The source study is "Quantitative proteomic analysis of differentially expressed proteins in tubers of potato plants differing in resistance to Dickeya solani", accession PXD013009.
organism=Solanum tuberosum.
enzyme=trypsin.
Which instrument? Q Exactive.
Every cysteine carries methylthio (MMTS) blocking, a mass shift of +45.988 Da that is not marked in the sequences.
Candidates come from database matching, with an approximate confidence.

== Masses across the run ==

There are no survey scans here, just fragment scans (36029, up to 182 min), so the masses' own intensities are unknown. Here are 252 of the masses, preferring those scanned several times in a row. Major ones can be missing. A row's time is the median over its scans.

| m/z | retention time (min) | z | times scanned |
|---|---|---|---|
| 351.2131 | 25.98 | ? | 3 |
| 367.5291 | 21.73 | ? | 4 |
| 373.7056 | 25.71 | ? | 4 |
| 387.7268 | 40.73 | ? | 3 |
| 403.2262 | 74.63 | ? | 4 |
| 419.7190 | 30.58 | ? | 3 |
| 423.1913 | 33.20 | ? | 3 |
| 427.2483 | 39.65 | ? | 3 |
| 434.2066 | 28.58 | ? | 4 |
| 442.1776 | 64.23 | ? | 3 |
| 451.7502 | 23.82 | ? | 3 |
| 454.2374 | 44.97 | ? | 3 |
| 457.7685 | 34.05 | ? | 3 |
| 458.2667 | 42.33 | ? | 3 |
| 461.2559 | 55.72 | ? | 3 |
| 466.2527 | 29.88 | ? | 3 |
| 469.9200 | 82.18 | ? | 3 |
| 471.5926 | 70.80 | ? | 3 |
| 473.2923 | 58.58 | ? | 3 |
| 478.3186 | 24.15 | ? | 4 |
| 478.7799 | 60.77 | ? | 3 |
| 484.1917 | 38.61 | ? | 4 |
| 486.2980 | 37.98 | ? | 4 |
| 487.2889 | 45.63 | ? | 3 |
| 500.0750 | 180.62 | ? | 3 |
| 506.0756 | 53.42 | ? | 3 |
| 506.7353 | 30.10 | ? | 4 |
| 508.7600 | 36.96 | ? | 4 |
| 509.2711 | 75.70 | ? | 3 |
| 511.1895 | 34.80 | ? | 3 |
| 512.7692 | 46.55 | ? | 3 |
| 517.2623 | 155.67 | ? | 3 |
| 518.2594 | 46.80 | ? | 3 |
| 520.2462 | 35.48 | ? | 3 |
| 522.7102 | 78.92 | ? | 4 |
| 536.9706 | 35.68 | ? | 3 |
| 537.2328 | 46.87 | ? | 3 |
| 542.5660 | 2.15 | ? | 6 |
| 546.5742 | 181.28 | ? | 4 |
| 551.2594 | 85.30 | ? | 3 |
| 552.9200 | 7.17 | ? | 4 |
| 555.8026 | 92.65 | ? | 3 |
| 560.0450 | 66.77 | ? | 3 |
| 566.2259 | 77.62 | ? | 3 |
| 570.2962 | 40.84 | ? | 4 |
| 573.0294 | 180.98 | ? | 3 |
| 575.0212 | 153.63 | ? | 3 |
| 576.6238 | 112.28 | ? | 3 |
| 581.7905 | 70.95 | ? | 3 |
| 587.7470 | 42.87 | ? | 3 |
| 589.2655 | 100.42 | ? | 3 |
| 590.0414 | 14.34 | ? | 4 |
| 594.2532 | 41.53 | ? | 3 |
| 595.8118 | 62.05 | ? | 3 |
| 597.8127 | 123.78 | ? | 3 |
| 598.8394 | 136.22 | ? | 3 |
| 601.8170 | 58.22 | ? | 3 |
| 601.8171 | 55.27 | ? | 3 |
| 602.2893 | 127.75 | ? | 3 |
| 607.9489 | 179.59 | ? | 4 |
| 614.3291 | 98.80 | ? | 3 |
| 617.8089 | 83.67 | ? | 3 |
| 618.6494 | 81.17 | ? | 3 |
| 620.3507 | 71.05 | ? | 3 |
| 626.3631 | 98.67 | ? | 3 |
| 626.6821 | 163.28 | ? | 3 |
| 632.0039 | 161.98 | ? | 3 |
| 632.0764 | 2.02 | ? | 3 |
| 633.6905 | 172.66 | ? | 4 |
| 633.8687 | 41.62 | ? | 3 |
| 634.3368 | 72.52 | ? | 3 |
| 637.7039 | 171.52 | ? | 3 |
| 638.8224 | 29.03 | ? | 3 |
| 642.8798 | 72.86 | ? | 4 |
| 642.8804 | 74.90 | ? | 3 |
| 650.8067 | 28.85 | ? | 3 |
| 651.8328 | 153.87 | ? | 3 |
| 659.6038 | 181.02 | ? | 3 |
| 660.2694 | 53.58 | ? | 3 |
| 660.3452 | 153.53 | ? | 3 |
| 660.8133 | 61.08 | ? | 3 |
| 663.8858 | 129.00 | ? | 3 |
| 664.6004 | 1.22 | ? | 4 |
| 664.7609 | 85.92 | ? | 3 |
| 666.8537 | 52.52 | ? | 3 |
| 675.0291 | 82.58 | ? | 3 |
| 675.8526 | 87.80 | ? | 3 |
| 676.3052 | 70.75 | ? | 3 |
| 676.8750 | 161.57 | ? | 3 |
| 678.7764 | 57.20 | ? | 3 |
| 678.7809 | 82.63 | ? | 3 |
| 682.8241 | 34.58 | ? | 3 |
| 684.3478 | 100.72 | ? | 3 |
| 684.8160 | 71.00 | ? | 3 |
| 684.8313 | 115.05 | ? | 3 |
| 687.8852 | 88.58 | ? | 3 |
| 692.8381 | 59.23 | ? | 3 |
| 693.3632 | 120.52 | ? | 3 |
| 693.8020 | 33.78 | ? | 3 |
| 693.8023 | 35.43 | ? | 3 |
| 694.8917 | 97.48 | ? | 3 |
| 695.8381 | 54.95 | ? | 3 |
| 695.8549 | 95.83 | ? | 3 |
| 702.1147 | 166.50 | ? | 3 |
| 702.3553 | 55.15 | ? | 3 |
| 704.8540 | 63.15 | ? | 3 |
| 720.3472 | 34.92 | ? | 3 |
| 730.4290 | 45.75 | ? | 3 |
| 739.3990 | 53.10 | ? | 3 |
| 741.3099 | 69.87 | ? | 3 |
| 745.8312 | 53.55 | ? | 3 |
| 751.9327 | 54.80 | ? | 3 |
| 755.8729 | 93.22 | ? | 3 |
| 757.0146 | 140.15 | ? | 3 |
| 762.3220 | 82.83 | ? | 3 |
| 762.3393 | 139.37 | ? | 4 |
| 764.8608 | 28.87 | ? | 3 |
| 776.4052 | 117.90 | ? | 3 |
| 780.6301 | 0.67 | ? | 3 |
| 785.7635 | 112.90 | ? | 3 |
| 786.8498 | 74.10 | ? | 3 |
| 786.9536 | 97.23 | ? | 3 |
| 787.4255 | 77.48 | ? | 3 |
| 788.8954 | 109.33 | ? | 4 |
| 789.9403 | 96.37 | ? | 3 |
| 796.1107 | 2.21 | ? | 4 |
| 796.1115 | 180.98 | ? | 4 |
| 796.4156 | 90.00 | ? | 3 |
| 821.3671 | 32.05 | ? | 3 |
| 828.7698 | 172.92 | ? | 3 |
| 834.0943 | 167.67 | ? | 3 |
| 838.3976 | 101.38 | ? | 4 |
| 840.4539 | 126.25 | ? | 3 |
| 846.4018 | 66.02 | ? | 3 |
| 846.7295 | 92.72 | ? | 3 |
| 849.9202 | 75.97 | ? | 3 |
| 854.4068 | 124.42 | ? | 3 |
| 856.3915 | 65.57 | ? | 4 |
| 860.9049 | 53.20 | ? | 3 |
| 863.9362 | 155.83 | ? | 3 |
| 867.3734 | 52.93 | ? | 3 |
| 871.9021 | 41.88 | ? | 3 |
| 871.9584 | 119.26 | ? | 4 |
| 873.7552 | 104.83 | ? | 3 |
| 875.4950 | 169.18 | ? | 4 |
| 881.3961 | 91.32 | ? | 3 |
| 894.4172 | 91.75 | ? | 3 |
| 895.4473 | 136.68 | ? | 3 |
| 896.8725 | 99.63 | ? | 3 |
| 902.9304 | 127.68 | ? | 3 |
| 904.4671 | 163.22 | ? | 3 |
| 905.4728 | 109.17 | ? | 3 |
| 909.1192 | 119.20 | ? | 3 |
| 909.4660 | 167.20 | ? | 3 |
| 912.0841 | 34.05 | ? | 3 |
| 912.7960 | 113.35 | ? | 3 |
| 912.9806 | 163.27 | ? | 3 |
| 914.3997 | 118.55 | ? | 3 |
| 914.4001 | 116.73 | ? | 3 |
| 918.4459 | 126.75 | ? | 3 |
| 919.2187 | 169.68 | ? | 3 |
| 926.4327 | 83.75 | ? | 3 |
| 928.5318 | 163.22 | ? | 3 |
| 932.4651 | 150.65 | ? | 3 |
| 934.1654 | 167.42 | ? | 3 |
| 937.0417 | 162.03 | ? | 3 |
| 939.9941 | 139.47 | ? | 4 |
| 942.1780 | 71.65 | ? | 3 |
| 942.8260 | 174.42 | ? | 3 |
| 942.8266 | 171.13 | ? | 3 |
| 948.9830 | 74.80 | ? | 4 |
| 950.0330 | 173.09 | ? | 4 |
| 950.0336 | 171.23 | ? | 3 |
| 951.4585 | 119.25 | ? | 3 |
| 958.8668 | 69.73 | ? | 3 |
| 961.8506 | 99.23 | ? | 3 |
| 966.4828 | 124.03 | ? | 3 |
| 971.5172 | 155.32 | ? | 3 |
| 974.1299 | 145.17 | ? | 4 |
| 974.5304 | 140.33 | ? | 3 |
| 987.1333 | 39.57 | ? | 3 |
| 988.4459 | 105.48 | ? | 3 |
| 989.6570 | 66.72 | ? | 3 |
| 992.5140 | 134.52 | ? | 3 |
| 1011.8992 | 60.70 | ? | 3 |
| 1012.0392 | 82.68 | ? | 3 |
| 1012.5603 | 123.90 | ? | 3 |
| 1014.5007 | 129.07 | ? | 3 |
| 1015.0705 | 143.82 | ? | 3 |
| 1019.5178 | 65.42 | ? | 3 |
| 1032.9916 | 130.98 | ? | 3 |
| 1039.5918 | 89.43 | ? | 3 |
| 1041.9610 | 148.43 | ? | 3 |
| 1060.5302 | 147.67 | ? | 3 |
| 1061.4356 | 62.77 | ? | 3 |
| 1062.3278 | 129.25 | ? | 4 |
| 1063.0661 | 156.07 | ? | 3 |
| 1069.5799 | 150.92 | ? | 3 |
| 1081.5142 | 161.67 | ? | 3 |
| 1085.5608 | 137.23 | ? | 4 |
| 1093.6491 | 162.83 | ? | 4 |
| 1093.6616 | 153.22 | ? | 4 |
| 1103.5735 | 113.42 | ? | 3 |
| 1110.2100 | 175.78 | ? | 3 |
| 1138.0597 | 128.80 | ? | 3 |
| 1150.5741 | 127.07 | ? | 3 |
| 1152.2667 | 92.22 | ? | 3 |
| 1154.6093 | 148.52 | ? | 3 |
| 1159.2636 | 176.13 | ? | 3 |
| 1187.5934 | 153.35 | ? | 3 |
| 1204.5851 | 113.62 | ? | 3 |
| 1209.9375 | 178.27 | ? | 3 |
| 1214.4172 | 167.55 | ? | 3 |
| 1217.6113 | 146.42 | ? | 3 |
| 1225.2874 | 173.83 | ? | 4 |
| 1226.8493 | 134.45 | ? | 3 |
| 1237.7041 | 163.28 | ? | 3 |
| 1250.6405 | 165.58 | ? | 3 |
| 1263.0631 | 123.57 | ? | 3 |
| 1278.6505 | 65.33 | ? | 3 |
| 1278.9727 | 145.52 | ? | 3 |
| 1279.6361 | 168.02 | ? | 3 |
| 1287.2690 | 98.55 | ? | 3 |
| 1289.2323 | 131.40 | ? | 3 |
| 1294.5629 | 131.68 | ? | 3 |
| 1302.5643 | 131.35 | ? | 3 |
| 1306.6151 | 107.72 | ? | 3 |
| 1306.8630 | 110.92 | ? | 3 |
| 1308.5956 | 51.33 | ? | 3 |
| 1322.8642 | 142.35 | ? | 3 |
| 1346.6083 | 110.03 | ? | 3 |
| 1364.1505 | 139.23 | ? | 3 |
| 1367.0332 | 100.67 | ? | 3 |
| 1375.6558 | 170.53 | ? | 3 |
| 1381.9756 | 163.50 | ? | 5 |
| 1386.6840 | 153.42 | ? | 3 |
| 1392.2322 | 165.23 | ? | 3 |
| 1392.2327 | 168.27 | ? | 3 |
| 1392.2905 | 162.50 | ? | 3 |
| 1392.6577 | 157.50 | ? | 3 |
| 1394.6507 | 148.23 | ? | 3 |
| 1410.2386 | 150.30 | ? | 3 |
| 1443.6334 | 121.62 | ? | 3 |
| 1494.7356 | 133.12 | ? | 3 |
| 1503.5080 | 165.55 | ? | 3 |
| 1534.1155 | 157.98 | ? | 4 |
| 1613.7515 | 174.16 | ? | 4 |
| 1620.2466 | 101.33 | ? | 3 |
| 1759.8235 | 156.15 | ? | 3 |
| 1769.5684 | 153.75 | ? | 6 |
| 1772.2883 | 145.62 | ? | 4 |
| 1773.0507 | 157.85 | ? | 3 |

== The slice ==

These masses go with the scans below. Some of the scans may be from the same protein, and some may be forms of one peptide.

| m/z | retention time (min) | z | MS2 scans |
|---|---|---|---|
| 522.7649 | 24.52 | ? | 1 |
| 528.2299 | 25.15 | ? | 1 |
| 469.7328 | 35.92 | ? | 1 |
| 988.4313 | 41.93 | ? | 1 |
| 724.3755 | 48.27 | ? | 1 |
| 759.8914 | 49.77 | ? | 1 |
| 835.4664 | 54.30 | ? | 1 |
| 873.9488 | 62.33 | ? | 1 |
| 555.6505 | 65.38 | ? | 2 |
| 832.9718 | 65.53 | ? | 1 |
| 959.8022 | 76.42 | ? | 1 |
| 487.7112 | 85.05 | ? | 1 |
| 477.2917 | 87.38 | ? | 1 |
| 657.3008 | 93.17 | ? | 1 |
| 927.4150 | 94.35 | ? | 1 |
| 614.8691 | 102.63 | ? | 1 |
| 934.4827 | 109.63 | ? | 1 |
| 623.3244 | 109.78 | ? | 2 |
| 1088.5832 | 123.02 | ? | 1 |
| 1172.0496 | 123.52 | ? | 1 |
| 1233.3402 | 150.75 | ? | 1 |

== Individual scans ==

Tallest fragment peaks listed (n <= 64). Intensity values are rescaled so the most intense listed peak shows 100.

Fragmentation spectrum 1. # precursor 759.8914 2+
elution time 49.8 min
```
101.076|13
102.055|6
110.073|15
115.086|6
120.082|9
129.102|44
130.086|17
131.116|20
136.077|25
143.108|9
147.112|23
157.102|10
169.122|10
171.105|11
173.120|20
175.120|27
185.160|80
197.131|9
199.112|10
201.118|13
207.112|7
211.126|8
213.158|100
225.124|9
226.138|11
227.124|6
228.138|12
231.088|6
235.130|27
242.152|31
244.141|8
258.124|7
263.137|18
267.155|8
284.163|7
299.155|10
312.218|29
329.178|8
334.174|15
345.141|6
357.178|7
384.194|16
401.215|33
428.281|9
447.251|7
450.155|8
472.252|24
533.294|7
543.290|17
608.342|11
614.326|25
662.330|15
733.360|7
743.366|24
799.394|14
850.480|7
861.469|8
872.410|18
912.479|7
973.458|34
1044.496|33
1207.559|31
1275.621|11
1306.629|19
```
Plausible peptides: {"VIVYATEEAAAPER": 0.99}
Matched peaks: imm. E = 102.055, imm. Y = 136.077, y1 = 175.120, b2 = 213.158, internal VYA = 334.174, y3 = 401.215, y4 = 472.252, y5 = 543.290, y6 = 614.326, y7 = 743.366, y8 = 872.410, y9 = 973.458, y10 = 1044.496, y11 = 1207.559, y12 = 1306.629
Probably co-isolated: IQSFEIHEGETVK (2+, m/z 758.89): y1 = 147.112, b2 = 242.152, y5 = 533.294, y7 = 799.394, y8 = 912.479, y11 = 1275.621

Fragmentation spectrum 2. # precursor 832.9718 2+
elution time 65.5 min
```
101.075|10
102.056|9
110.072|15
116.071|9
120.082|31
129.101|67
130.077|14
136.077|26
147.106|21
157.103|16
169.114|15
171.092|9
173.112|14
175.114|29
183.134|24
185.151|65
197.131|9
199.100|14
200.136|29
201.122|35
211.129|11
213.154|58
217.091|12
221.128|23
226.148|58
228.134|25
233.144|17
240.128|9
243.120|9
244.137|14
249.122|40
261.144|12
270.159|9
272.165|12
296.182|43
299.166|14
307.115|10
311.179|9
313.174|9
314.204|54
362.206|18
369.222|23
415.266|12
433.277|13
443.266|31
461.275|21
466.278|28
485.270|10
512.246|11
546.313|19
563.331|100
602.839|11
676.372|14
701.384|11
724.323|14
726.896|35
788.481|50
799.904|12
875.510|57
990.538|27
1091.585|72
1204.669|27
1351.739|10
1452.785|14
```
Plausible peptides: {"LVTFITDSPKPPPPR": 0.99}
Matched peaks: imm. F = 120.082, internal VT = 201.122, internal TF-CO = 221.128, internal TF = 249.122, b3 = 314.204, internal TFI = 362.206, y3 = 369.222, b4-H2O = 443.266, b4 = 461.275, y4 = 466.278, y5 = 563.331, y11(2+) = 602.839, y12(2+) = 676.372, y13(2+) = 726.896, y7 = 788.481, y8 = 875.510, y9 = 990.538, y10 = 1091.585, y11 = 1204.669, y12 = 1351.739, y13 = 1452.785

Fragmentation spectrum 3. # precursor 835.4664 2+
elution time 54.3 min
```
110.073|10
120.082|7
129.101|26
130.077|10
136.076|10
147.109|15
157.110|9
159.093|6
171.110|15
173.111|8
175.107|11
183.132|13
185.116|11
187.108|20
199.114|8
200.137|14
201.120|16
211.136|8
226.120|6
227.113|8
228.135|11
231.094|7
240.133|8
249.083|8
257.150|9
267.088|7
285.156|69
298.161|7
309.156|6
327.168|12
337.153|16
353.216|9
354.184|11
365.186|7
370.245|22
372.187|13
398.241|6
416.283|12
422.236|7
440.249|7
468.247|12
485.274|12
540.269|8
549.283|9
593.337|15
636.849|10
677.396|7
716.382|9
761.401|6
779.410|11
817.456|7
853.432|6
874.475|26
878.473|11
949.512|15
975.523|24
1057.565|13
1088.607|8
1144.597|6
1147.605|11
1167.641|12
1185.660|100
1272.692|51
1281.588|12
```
Plausible peptides: {"LGNISPLTGTNGEIRK": 0.99}
Matched peaks: y1-H2O = 129.101, internal NI = 228.135, b3 = 285.156, a4 = 370.245, internal GNIS = 372.187, b4 = 398.241, b5-NH3 = 468.247, b5 = 485.274, y11(2+) = 593.337, y12(2+) = 636.849, b7-H2O = 677.396, y7 = 817.456, y8 = 874.475, y9 = 975.523, y10 = 1088.607, y11-H2O = 1167.641, y11 = 1185.660, y12 = 1272.692

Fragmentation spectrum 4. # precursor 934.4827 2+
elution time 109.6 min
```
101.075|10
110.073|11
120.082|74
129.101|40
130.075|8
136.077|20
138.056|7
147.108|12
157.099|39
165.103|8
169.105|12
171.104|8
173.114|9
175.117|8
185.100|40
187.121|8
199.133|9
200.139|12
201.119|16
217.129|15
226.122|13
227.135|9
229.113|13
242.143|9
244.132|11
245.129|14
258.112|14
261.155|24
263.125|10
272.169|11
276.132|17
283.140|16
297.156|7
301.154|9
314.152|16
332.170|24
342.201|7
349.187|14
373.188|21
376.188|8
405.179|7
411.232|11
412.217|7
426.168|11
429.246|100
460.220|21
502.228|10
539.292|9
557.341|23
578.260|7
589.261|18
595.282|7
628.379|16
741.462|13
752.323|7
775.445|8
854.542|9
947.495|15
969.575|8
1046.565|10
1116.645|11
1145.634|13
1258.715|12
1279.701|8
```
Plausible peptides: {"SPFQEYFDILAKPANK": 0.99}
Matched peaks: imm. F = 120.082, y1-H2O = 129.101, imm. Y = 136.077, a2 = 157.099, internal AK = 200.139, y2-NH3 = 244.132, internal PF = 245.129, y2 = 261.155, internal FQ = 276.132, internal PAN = 283.140, b3-H2O = 314.152, internal DIL = 342.201, internal PFQ = 373.188, internal FDI = 376.188, internal FQE = 405.179, y4-H2O = 411.232, y4-NH3 = 412.217, internal YFD = 426.168, y4 = 429.246, b4 = 460.220, internal PFQE = 502.228, y5 = 557.341, b5 = 589.261, y6 = 628.379, y7 = 741.462, b6 = 752.323, y8 = 854.542, y9 = 969.575, y10 = 1116.645, y11 = 1279.701

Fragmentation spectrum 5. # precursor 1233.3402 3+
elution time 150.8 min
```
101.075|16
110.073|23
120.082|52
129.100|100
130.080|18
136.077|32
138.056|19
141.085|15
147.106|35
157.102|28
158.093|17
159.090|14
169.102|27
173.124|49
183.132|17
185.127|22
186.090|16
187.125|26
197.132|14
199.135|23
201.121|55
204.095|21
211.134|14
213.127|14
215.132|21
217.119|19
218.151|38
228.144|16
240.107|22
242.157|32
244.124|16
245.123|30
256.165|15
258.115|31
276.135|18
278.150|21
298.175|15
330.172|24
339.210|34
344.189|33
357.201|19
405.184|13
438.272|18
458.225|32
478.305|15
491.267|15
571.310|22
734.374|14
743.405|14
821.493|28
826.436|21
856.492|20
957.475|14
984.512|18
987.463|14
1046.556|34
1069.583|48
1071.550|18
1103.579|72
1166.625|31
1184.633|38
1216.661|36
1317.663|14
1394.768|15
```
Plausible peptides: {"SLEQIYLHSLPIKEFQIIDTLIGPSLKDEVMK": 0.90}
Matched peaks: imm. H = 110.073, imm. F = 120.082, imm. Y = 136.077, b2 = 201.121, y4-NH3(2+) = 245.123, y2 = 278.150, internal SLP = 298.175, b4 = 458.225, b5 = 571.310, b6 = 734.374, internal PIKEFQ = 743.405, b8 = 984.512, y9 = 1046.556, b9 = 1071.550, y10 = 1103.579, b10-H2O = 1166.625, b10 = 1184.633, y11 = 1216.661, b12 = 1394.768

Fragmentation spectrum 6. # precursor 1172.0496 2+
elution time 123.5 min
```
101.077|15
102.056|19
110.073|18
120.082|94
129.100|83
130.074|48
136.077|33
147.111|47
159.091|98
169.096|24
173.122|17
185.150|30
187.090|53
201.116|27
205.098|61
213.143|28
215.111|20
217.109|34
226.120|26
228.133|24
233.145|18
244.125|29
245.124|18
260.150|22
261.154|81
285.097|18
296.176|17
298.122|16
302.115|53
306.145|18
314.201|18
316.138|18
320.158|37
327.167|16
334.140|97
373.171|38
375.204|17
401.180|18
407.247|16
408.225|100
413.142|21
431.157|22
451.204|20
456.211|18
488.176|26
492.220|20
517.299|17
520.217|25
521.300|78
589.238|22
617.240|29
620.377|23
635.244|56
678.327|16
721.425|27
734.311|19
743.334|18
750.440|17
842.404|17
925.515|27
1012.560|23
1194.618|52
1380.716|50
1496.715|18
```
Plausible peptides: {"FGEWDVNDPASAEGFTVIFNK": 0.99}
Matched peaks: imm. E = 102.056, imm. F = 120.082, y1 = 147.111, imm. W = 159.091, internal PA = 169.096, b2-H2O = 187.090, b2 = 205.098, y2-NH3 = 244.125, y2 = 261.154, internal WD = 302.115, a3 = 306.145, internal PASA = 327.167, b3 = 334.140, internal IFN = 375.204, internal WDV = 401.180, y3 = 408.225, internal EWD-H2O = 413.142, internal EWD = 431.157, internal PASAE = 456.211, internal GEWD = 488.176, a4 = 492.220, b4 = 520.217, y4 = 521.300, b5-H2O = 617.240, y5 = 620.377, b5 = 635.244, y6 = 721.425, b6 = 734.311, y8 = 925.515, y11-H2O = 1194.618, y13 = 1380.716

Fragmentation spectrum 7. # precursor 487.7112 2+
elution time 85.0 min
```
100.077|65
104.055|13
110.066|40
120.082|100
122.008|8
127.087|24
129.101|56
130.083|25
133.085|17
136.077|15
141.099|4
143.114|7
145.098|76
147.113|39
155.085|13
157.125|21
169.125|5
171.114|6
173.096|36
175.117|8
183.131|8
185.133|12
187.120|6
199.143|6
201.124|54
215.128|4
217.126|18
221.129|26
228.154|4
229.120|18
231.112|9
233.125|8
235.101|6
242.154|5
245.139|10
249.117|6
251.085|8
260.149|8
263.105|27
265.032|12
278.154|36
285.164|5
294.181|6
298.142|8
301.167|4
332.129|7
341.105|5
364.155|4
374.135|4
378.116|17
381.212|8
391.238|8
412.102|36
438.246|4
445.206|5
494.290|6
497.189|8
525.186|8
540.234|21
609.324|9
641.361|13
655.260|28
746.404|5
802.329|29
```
Plausible peptides: {"ATFDCLMK": 0.99}
Matched peaks: imm. M = 104.055, imm. F = 120.082, y1-H2O = 129.101, a2 = 145.098, y1 = 147.113, y2 = 278.154, internal DCL = 378.116, y3 = 391.238, internal FDC = 412.102, internal FDCL = 525.186, y4 = 540.234, y5 = 655.260, y6 = 802.329

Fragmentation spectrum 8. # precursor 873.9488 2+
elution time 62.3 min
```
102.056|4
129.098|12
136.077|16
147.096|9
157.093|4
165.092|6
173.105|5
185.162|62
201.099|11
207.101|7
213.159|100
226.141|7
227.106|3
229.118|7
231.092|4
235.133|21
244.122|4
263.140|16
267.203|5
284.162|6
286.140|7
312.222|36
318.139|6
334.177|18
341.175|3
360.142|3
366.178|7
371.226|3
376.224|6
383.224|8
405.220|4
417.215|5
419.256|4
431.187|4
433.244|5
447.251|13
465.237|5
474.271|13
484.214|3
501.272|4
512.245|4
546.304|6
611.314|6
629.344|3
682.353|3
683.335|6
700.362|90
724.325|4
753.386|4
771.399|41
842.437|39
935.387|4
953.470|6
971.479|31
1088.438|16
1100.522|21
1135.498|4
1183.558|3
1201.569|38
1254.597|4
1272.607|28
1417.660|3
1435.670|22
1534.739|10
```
Plausible peptides: {"VIVYATEEAAPERVEA": 0.99}
Matched peaks: imm. E = 102.056, imm. Y = 136.077, b2 = 213.159, internal VE = 229.118, internal VY = 263.140, internal VYA = 334.177, internal TEE = 360.142, internal IVY = 376.224, y4 = 474.271, internal PERVE = 611.314, y6-H2O = 682.353, y6-NH3 = 683.335, y6 = 700.362, y7-H2O = 753.386, y7 = 771.399, y8 = 842.437, y9-H2O = 953.470, y9 = 971.479, y10 = 1100.522, y11-H2O = 1183.558, y11 = 1201.569, y12-H2O = 1254.597, y12 = 1272.607, y13-H2O = 1417.660, y13 = 1435.670, y14 = 1534.739

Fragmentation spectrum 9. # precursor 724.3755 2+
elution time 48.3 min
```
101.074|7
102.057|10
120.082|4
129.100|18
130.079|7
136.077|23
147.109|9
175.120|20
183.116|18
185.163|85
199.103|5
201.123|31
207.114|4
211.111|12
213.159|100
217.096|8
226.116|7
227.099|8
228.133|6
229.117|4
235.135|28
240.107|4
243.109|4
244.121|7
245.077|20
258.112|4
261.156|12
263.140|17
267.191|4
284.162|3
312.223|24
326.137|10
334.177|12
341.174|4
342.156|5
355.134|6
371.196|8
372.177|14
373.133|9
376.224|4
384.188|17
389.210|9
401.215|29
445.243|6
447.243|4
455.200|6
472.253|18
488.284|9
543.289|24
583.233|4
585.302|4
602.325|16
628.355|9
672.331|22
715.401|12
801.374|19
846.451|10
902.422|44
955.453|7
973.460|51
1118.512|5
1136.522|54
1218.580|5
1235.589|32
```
Against scan 8, this peptide measures about 299.15 Da lighter. The peaks in common include that scan's b2. Shifted by that mass: that scan's y4 to 175.120 (y1 here), y6 to 401.215 (y3 here), y7 to 472.253 (y4 here), y8 to 543.289 (y5 here), y9 to 672.331 (y6 here).
Plausible peptides: {"VIVYATEEAAPER": 0.99}
Matched peaks: imm. Y = 136.077, y1 = 175.120, a2 = 185.163, b2 = 213.159, internal VY = 263.140, internal VYA = 334.177, internal IVY = 376.224, y3-NH3 = 384.188, y3 = 401.215, y4 = 472.253, y5 = 543.289, y6 = 672.331, y7 = 801.374, y8 = 902.422, y9-H2O = 955.453, y9 = 973.460, y10-H2O = 1118.512, y10 = 1136.522, y11 = 1235.589
Probably co-isolated: EVDEQMINVQNK (2+, m/z 723.85): b2 = 229.117, y2 = 261.156, y4 = 488.284, y5 = 602.325, y7 = 846.451, y10 = 1218.580

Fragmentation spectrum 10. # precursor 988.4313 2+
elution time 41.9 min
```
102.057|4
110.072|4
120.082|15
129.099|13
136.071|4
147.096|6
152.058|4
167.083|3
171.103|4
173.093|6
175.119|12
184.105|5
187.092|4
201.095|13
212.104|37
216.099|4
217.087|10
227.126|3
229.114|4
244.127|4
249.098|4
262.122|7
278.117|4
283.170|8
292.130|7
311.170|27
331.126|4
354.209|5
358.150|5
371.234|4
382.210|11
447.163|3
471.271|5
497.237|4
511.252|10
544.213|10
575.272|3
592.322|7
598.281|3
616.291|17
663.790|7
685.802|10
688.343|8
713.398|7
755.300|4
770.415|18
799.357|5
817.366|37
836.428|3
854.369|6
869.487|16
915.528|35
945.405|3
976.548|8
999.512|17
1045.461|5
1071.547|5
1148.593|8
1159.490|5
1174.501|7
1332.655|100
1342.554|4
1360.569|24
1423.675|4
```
Plausible peptides: {"KGESSQAEPMEGEPNVAES": 0.60, "something unlisted": 0.40}
Matched peaks: y6-H2O = 598.281, y6 = 616.291, b8-H2O = 799.357, b8 = 817.366, b10 = 1045.461, y11 = 1159.490, b11 = 1174.501, b13-H2O = 1342.554, b13 = 1360.569

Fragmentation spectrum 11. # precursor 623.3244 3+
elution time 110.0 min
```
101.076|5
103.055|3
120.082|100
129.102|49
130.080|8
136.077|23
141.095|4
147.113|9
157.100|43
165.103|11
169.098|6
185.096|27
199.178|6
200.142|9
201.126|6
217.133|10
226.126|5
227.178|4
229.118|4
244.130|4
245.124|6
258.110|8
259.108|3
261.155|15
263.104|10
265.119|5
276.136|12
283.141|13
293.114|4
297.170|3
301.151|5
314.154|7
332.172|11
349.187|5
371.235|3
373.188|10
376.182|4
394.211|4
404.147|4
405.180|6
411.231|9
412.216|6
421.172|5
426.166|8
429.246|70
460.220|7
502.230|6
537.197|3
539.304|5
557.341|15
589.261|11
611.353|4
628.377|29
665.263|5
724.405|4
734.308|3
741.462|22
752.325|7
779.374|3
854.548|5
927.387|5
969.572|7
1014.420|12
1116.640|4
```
Same neutral mass as scan 4, in a different charge state and at about the same time. Shared peaks include scan 4's y2, y4, y5, y6, y7, y8, y9 and y10.
Plausible peptides: {"SPFQEYFDILAKPANK": 0.99}
Matched peaks: imm. F = 120.082, y1-H2O = 129.102, imm. Y = 136.077, y1 = 147.113, internal PA = 169.098, internal DI = 229.118, y2-NH3 = 244.130, internal QE = 258.110, y2 = 261.155, internal FD = 263.104, internal EY-CO = 265.119, internal FQ = 276.136, internal PAN = 283.141, internal EY = 293.114, y7(2+) = 371.235, internal PFQ = 373.188, internal FQE = 405.180, y4-NH3 = 412.216, internal QEY = 421.172, internal YFD = 426.166, y4 = 429.246, b4 = 460.220, internal PFQE = 502.230, y5 = 557.341, b5 = 589.261, y6-NH3 = 611.353, y6 = 628.377, b6-H2O = 734.308, y7 = 741.462, b6 = 752.325, y8 = 854.548, y9 = 969.572, b8 = 1014.420, y10 = 1116.640

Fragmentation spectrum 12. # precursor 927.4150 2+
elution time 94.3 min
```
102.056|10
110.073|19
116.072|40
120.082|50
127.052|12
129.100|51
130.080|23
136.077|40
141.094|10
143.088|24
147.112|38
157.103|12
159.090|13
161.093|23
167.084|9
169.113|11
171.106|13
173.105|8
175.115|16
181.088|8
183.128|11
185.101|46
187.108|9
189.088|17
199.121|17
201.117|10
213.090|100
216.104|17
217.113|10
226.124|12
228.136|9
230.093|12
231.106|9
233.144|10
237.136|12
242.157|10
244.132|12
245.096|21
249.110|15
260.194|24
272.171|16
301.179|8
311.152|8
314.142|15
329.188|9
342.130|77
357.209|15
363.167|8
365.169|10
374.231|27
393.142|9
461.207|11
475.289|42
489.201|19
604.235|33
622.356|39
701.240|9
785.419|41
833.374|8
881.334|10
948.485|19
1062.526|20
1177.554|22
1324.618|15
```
Plausible peptides: {"STPDEFDNYYFTNLK": 0.99}
Matched peaks: imm. E = 102.056, imm. F = 120.082, imm. Y = 136.077, y1 = 147.112, a2 = 161.093, b2 = 189.088, y2 = 260.194, internal PDE = 342.130, y3-NH3 = 357.209, internal FTN = 363.167, internal DNY = 393.142, y4 = 475.289, internal PDEF = 489.201, y5 = 622.356, y6 = 785.419, y13(2+) = 833.374, y7 = 948.485, y8 = 1062.526, y9 = 1177.554, y10 = 1324.618

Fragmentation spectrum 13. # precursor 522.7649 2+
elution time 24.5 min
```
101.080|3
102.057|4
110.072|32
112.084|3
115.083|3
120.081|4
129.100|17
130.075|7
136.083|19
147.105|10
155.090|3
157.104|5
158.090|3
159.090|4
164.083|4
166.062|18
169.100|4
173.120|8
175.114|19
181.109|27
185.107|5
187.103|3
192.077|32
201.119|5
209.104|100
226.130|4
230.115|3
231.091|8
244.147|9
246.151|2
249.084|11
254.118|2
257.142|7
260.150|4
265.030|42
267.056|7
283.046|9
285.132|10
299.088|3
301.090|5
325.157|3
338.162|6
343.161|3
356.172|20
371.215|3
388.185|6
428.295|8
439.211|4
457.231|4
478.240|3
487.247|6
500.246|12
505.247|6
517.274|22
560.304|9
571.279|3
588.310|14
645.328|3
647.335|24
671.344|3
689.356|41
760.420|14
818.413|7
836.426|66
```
Plausible peptides: {"AHFTAPSSAR": 0.99}
Matched peaks: imm. H = 110.072, imm. F = 120.081, y1-NH3 = 158.090, a2 = 181.109, b2 = 209.104, b3-H2O = 338.162, internal APSS = 343.161, b3 = 356.172, b4-H2O = 439.211, y9-H2O(2+) = 478.240, y9(2+) = 487.247, y5-NH3 = 500.246, y5 = 517.274, y6-NH3 = 571.279, y6 = 588.310, y7-H2O = 671.344, y7 = 689.356, y8-H2O = 818.413, y8 = 836.426

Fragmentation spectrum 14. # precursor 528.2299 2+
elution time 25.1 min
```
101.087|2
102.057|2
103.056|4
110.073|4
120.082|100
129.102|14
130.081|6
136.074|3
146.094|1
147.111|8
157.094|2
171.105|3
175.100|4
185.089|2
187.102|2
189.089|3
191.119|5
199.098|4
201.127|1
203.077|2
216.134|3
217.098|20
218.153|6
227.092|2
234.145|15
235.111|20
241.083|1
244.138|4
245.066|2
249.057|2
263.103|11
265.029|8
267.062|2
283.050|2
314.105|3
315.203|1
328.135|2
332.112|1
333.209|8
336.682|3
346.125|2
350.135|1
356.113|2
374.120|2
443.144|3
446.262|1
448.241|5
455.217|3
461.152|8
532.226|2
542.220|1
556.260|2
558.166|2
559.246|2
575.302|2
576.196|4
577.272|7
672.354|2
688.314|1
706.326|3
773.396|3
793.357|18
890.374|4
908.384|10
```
Plausible peptides: {"FDSEEDVSK": 0.99}
Matched peaks: imm. F = 120.082, y1-H2O = 129.102, y1 = 147.111, y2-H2O = 216.134, y2 = 234.145, b2 = 263.103, y3-H2O = 315.203, internal SEE = 346.125, b3 = 350.135, internal EED = 374.120, y4 = 448.241, internal DSEE = 461.152, y6-H2O = 688.314, y6 = 706.326, y7 = 793.357, y8-H2O = 890.374, y8 = 908.384

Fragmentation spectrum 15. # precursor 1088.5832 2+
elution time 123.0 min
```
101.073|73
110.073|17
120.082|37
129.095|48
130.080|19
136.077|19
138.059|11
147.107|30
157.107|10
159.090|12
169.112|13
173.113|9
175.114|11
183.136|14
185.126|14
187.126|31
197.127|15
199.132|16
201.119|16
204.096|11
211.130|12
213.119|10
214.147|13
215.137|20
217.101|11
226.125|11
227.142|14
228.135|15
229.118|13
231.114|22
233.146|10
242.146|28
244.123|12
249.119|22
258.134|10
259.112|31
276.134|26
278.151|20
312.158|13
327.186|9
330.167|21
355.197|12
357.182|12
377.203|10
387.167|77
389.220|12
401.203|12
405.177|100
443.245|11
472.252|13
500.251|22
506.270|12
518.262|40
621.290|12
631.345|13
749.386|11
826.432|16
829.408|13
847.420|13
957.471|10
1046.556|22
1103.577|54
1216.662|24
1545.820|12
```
Relative to scan 5, this peptide measures about 1521.85 Da lighter. Shared peaks include that scan's y2, y9, y10 and y11.
Plausible peptides: {"EFQIIDTLIGPSLKDEVMK": 0.99}
Matched peaks: imm. F = 120.082, internal ID = 229.118, internal VM = 231.114, internal FQ = 276.134, y2 = 278.151, internal IDT-H2O = 312.158, internal IDT = 330.167, internal IGPS = 355.197, b3-H2O = 387.167, internal FQI = 389.220, b3 = 405.177, b4-H2O = 500.251, y4 = 506.270, b4 = 518.262, y5 = 621.290, b5 = 631.345, y6 = 749.386, b7-H2O = 829.408, b7 = 847.420, y9 = 1046.556, y10 = 1103.577, y11 = 1216.662, y14 = 1545.820

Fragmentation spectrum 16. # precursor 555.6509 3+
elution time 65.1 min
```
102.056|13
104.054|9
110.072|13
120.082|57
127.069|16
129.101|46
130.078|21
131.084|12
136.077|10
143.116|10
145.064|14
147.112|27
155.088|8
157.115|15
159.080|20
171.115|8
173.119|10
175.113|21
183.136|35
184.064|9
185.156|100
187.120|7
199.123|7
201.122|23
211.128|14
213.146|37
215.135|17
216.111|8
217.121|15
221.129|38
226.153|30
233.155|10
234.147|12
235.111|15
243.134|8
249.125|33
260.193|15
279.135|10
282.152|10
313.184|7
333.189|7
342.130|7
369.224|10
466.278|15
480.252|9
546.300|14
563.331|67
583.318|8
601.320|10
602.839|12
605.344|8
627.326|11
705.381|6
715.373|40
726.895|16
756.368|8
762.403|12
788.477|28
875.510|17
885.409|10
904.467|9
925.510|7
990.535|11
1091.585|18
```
Same neutral mass as scan 2, in a different charge state and at about the same time. Recurring here: scan 2's y4, y5, y7, y8, y9, y10, y11(2+) and y13(2+).
Plausible peptides: {"LVTFITDSPKPPPPR": 0.99}
Matched peaks: imm. F = 120.082, y3 = 369.224, y4 = 466.278, y10(2+) = 546.300, y5 = 563.331, y11(2+) = 602.839, y13(2+) = 726.895, y7 = 788.477, y8 = 875.510, y9 = 990.535, y10 = 1091.585

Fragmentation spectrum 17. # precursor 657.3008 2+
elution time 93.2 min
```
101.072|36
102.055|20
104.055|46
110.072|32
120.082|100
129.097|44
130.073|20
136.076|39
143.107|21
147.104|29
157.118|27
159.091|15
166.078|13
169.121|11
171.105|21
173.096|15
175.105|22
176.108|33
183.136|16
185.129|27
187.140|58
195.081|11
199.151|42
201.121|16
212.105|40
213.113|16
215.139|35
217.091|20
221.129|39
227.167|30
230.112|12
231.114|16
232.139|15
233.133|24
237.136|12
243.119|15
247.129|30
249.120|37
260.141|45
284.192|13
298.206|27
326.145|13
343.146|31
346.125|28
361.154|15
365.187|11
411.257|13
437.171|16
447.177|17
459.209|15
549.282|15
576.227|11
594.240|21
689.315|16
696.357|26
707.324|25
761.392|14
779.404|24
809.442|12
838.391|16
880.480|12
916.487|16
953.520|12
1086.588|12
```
Plausible peptides: {"FTSEEIMQTID": 0.75, "something unlisted": 0.25}
Matched peaks: imm. Q = 101.072, imm. E = 102.055, imm. M = 104.055, imm. F = 120.082, a2 = 221.129, b2-H2O = 231.114, y2 = 247.129, b2 = 249.120, internal MQT-H2O = 343.146, internal SEE = 346.125, internal MQT = 361.154, y4-NH3 = 459.209, b5-H2O = 576.227, b5 = 594.240, b6-H2O = 689.315, b6 = 707.324

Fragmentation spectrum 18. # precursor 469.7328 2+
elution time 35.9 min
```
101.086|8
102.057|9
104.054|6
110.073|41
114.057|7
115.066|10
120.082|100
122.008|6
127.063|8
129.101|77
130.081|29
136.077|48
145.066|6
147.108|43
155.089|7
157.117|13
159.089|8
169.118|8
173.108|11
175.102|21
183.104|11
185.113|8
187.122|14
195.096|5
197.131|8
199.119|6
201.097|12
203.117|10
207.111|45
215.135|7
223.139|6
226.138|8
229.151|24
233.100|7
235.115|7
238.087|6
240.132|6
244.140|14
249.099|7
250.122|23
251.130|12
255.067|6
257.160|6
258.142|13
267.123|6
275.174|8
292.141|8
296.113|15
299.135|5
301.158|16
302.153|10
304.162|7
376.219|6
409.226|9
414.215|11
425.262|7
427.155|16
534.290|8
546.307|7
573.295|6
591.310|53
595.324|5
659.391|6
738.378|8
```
Plausible peptides: {"(ac)-ASFGGTTQK": 0.99}
Matched peaks: b1 = 114.057, imm. F = 120.082, y1-H2O = 129.101, y2-H2O = 257.160, y2-NH3 = 258.142, y2 = 275.174, y3 = 376.219, y5 = 534.290, y6-H2O = 573.295, y6 = 591.310, y7 = 738.378

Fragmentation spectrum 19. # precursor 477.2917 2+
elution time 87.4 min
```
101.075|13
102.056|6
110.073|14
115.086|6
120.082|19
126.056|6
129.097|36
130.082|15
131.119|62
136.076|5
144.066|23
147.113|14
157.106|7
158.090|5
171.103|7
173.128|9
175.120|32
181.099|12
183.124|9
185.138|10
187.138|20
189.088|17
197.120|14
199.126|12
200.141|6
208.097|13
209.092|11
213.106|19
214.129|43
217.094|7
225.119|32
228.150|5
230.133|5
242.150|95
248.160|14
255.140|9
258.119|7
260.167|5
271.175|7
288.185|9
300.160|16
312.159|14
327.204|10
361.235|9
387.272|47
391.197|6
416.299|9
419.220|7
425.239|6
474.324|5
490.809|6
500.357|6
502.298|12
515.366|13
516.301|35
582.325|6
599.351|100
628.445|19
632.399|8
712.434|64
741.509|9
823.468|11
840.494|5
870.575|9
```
Plausible peptides: {"LQLPDVLR": 0.98}
Matched peaks: y1-NH3 = 158.090, y1 = 175.120, b2 = 242.150, y2-NH3 = 271.175, y3 = 387.272, internal LPDV = 425.239, y4 = 502.298, y5-NH3 = 582.325, y5 = 599.351, y6 = 712.434, y7-NH3 = 823.468, y7 = 840.494

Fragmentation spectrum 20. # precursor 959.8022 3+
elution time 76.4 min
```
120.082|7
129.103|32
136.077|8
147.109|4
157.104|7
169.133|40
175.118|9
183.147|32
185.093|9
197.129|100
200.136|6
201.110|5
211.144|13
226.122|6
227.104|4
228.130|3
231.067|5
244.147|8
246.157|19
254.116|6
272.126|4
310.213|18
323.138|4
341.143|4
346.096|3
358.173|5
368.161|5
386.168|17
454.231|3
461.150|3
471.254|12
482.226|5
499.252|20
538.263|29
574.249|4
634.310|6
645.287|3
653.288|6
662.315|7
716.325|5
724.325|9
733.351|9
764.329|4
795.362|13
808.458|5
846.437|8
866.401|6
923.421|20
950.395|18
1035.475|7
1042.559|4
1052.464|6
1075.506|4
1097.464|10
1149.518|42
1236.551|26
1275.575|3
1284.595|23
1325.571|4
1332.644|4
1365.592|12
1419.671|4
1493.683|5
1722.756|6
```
Plausible peptides: {"VPIPSSNIYAINDKESPEGAAADYEAR": 0.99}
Matched peaks: imm. Y = 136.077, a2 = 169.133, y1 = 175.118, internal PS = 185.093, b2 = 197.129, internal PI = 211.144, internal PE = 227.104, y2 = 246.157, internal PSS = 272.126, b3 = 310.213, y3-NH3 = 358.173, internal PSSN = 386.168, internal INDK = 471.254, internal PSSNI = 499.252, y4 = 538.263, y5 = 653.288, internal PSSNIY = 662.315, y6 = 724.325, y7 = 795.362, b8 = 808.458, y8 = 866.401, y9 = 923.421, y19(2+) = 1035.475, b10 = 1042.559, y10 = 1052.464, y11 = 1149.518, y12 = 1236.551, y24(2+) = 1284.595, y13 = 1365.592, y14 = 1493.683, y16 = 1722.756

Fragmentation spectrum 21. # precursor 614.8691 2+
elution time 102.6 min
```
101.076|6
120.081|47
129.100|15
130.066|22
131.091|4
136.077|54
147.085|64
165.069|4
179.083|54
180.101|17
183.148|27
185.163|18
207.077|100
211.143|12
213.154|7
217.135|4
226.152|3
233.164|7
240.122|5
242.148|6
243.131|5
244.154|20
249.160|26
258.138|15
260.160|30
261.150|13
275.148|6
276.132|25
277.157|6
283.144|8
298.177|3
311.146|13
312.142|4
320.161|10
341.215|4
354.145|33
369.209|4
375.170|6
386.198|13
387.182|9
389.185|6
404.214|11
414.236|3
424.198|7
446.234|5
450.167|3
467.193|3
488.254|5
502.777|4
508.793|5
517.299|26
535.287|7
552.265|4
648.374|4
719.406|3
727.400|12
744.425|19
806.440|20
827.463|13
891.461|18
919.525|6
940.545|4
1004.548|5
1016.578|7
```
Plausible peptides: {"VLPLSAISGFPK": 0.90}
Matched peaks: imm. F = 120.081, a2 = 185.163, y10(2+) = 508.793, y5 = 535.287, y6 = 648.374, y7 = 719.406, y8 = 806.440, y9 = 919.525, y10 = 1016.578

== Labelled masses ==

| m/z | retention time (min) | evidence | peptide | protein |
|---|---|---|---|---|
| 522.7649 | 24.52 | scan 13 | AHFTAPSSAR | KOW domain-containing protein (A0ABQ7UVR0) |
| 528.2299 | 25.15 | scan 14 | FDSEEDVSK | Probable 6-phosphogluconolactonase (A0ABQ7UIM3) |
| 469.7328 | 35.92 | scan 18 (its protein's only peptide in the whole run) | (ac)-ASFGGTTQK | LIM zinc-binding domain-containing protein (A0ABQ7URZ2) (rests on one peptide) |
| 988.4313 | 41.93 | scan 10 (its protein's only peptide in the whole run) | KGESSQAEPMEGEPNVAES (uncertain) | ERBB-3 BINDING PROTEIN 1 (M1BU58), if the peptide is right (rests on one peptide) |
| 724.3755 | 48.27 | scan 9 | VIVYATEEAAPER | Small ribosomal subunit protein uS5 (A0ABQ7V644) |
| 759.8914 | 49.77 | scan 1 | VIVYATEEAAAPER | a variant or close relative of Small ribosomal subunit protein uS5 (A0ABQ7V644) |
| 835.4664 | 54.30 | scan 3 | LGNISPLTGTNGEIRK | Peroxidase (A0ABQ7WIF2) |
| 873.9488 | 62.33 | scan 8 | VIVYATEEAAPERVEA | Small ribosomal subunit protein uS5 (A0ABQ7V644) |
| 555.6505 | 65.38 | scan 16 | LVTFITDSPKPPPPR | Probable 6-phosphogluconolactonase (A0ABQ7UIM3) |
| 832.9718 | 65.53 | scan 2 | LVTFITDSPKPPPPR | Probable 6-phosphogluconolactonase (A0ABQ7UIM3) |
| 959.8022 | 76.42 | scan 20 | VPIPSSNIYAINDKESPEGAAADYEAR | Probable 6-phosphogluconolactonase (A0ABQ7UIM3) |
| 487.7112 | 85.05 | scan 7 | ATFDCLMK | Small ribosomal subunit protein uS5 (A0ABQ7V644) |
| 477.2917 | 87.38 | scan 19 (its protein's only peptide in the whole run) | LQLPDVLR | Protein kinase domain-containing protein (A0ABQ7WJI5) (rests on one peptide) |
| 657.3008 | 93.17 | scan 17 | FTSEEIMQTID (uncertain) | KOW domain-containing protein (A0ABQ7UVR0), if the peptide is right |
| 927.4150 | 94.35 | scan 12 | STPDEFDNYYFTNLK | Peroxidase (A0ABQ7WIF2) |
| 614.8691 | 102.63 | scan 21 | VLPLSAISGFPK | Probable 6-phosphogluconolactonase (A0ABQ7UIM3) |
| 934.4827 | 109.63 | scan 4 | SPFQEYFDILAKPANK | Small ribosomal subunit protein uS5 (A0ABQ7V644) |
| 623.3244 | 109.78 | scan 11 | SPFQEYFDILAKPANK | Small ribosomal subunit protein uS5 (A0ABQ7V644) |
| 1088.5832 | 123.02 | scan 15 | EFQIIDTLIGPSLKDEVMK | Small ribosomal subunit protein uS5 (A0ABQ7V644) |
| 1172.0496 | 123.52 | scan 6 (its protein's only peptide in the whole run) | FGEWDVNDPASAEGFTVIFNK | F-box family protein (M1C0X1) (rests on one peptide) |
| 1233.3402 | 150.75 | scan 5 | SLEQIYLHSLPIKEFQIIDTLIGPSLKDEVMK | Small ribosomal subunit protein uS5 (A0ABQ7V644) |

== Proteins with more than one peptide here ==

- Scans 1, 4, 5, 7, 8, 9, 11 and 15: 7 peptides of Small ribosomal subunit protein uS5 (KY290_022350, A0ABQ7V644) or of its close relatives.
- Scans 2, 14, 16, 20 and 21: 4 peptides of Probable 6-phosphogluconolactonase (KY290_028054, A0ABQ7UIM3). These scans cover residues 13-21, 74-100, 109-120 and 150-164 of its 233 residues.
- Scans 3 and 12: 2 peptides of Peroxidase (KY290_000131, A0ABQ7WIF2). These scans cover residues 201-215 and 260-275 of its 281 residues.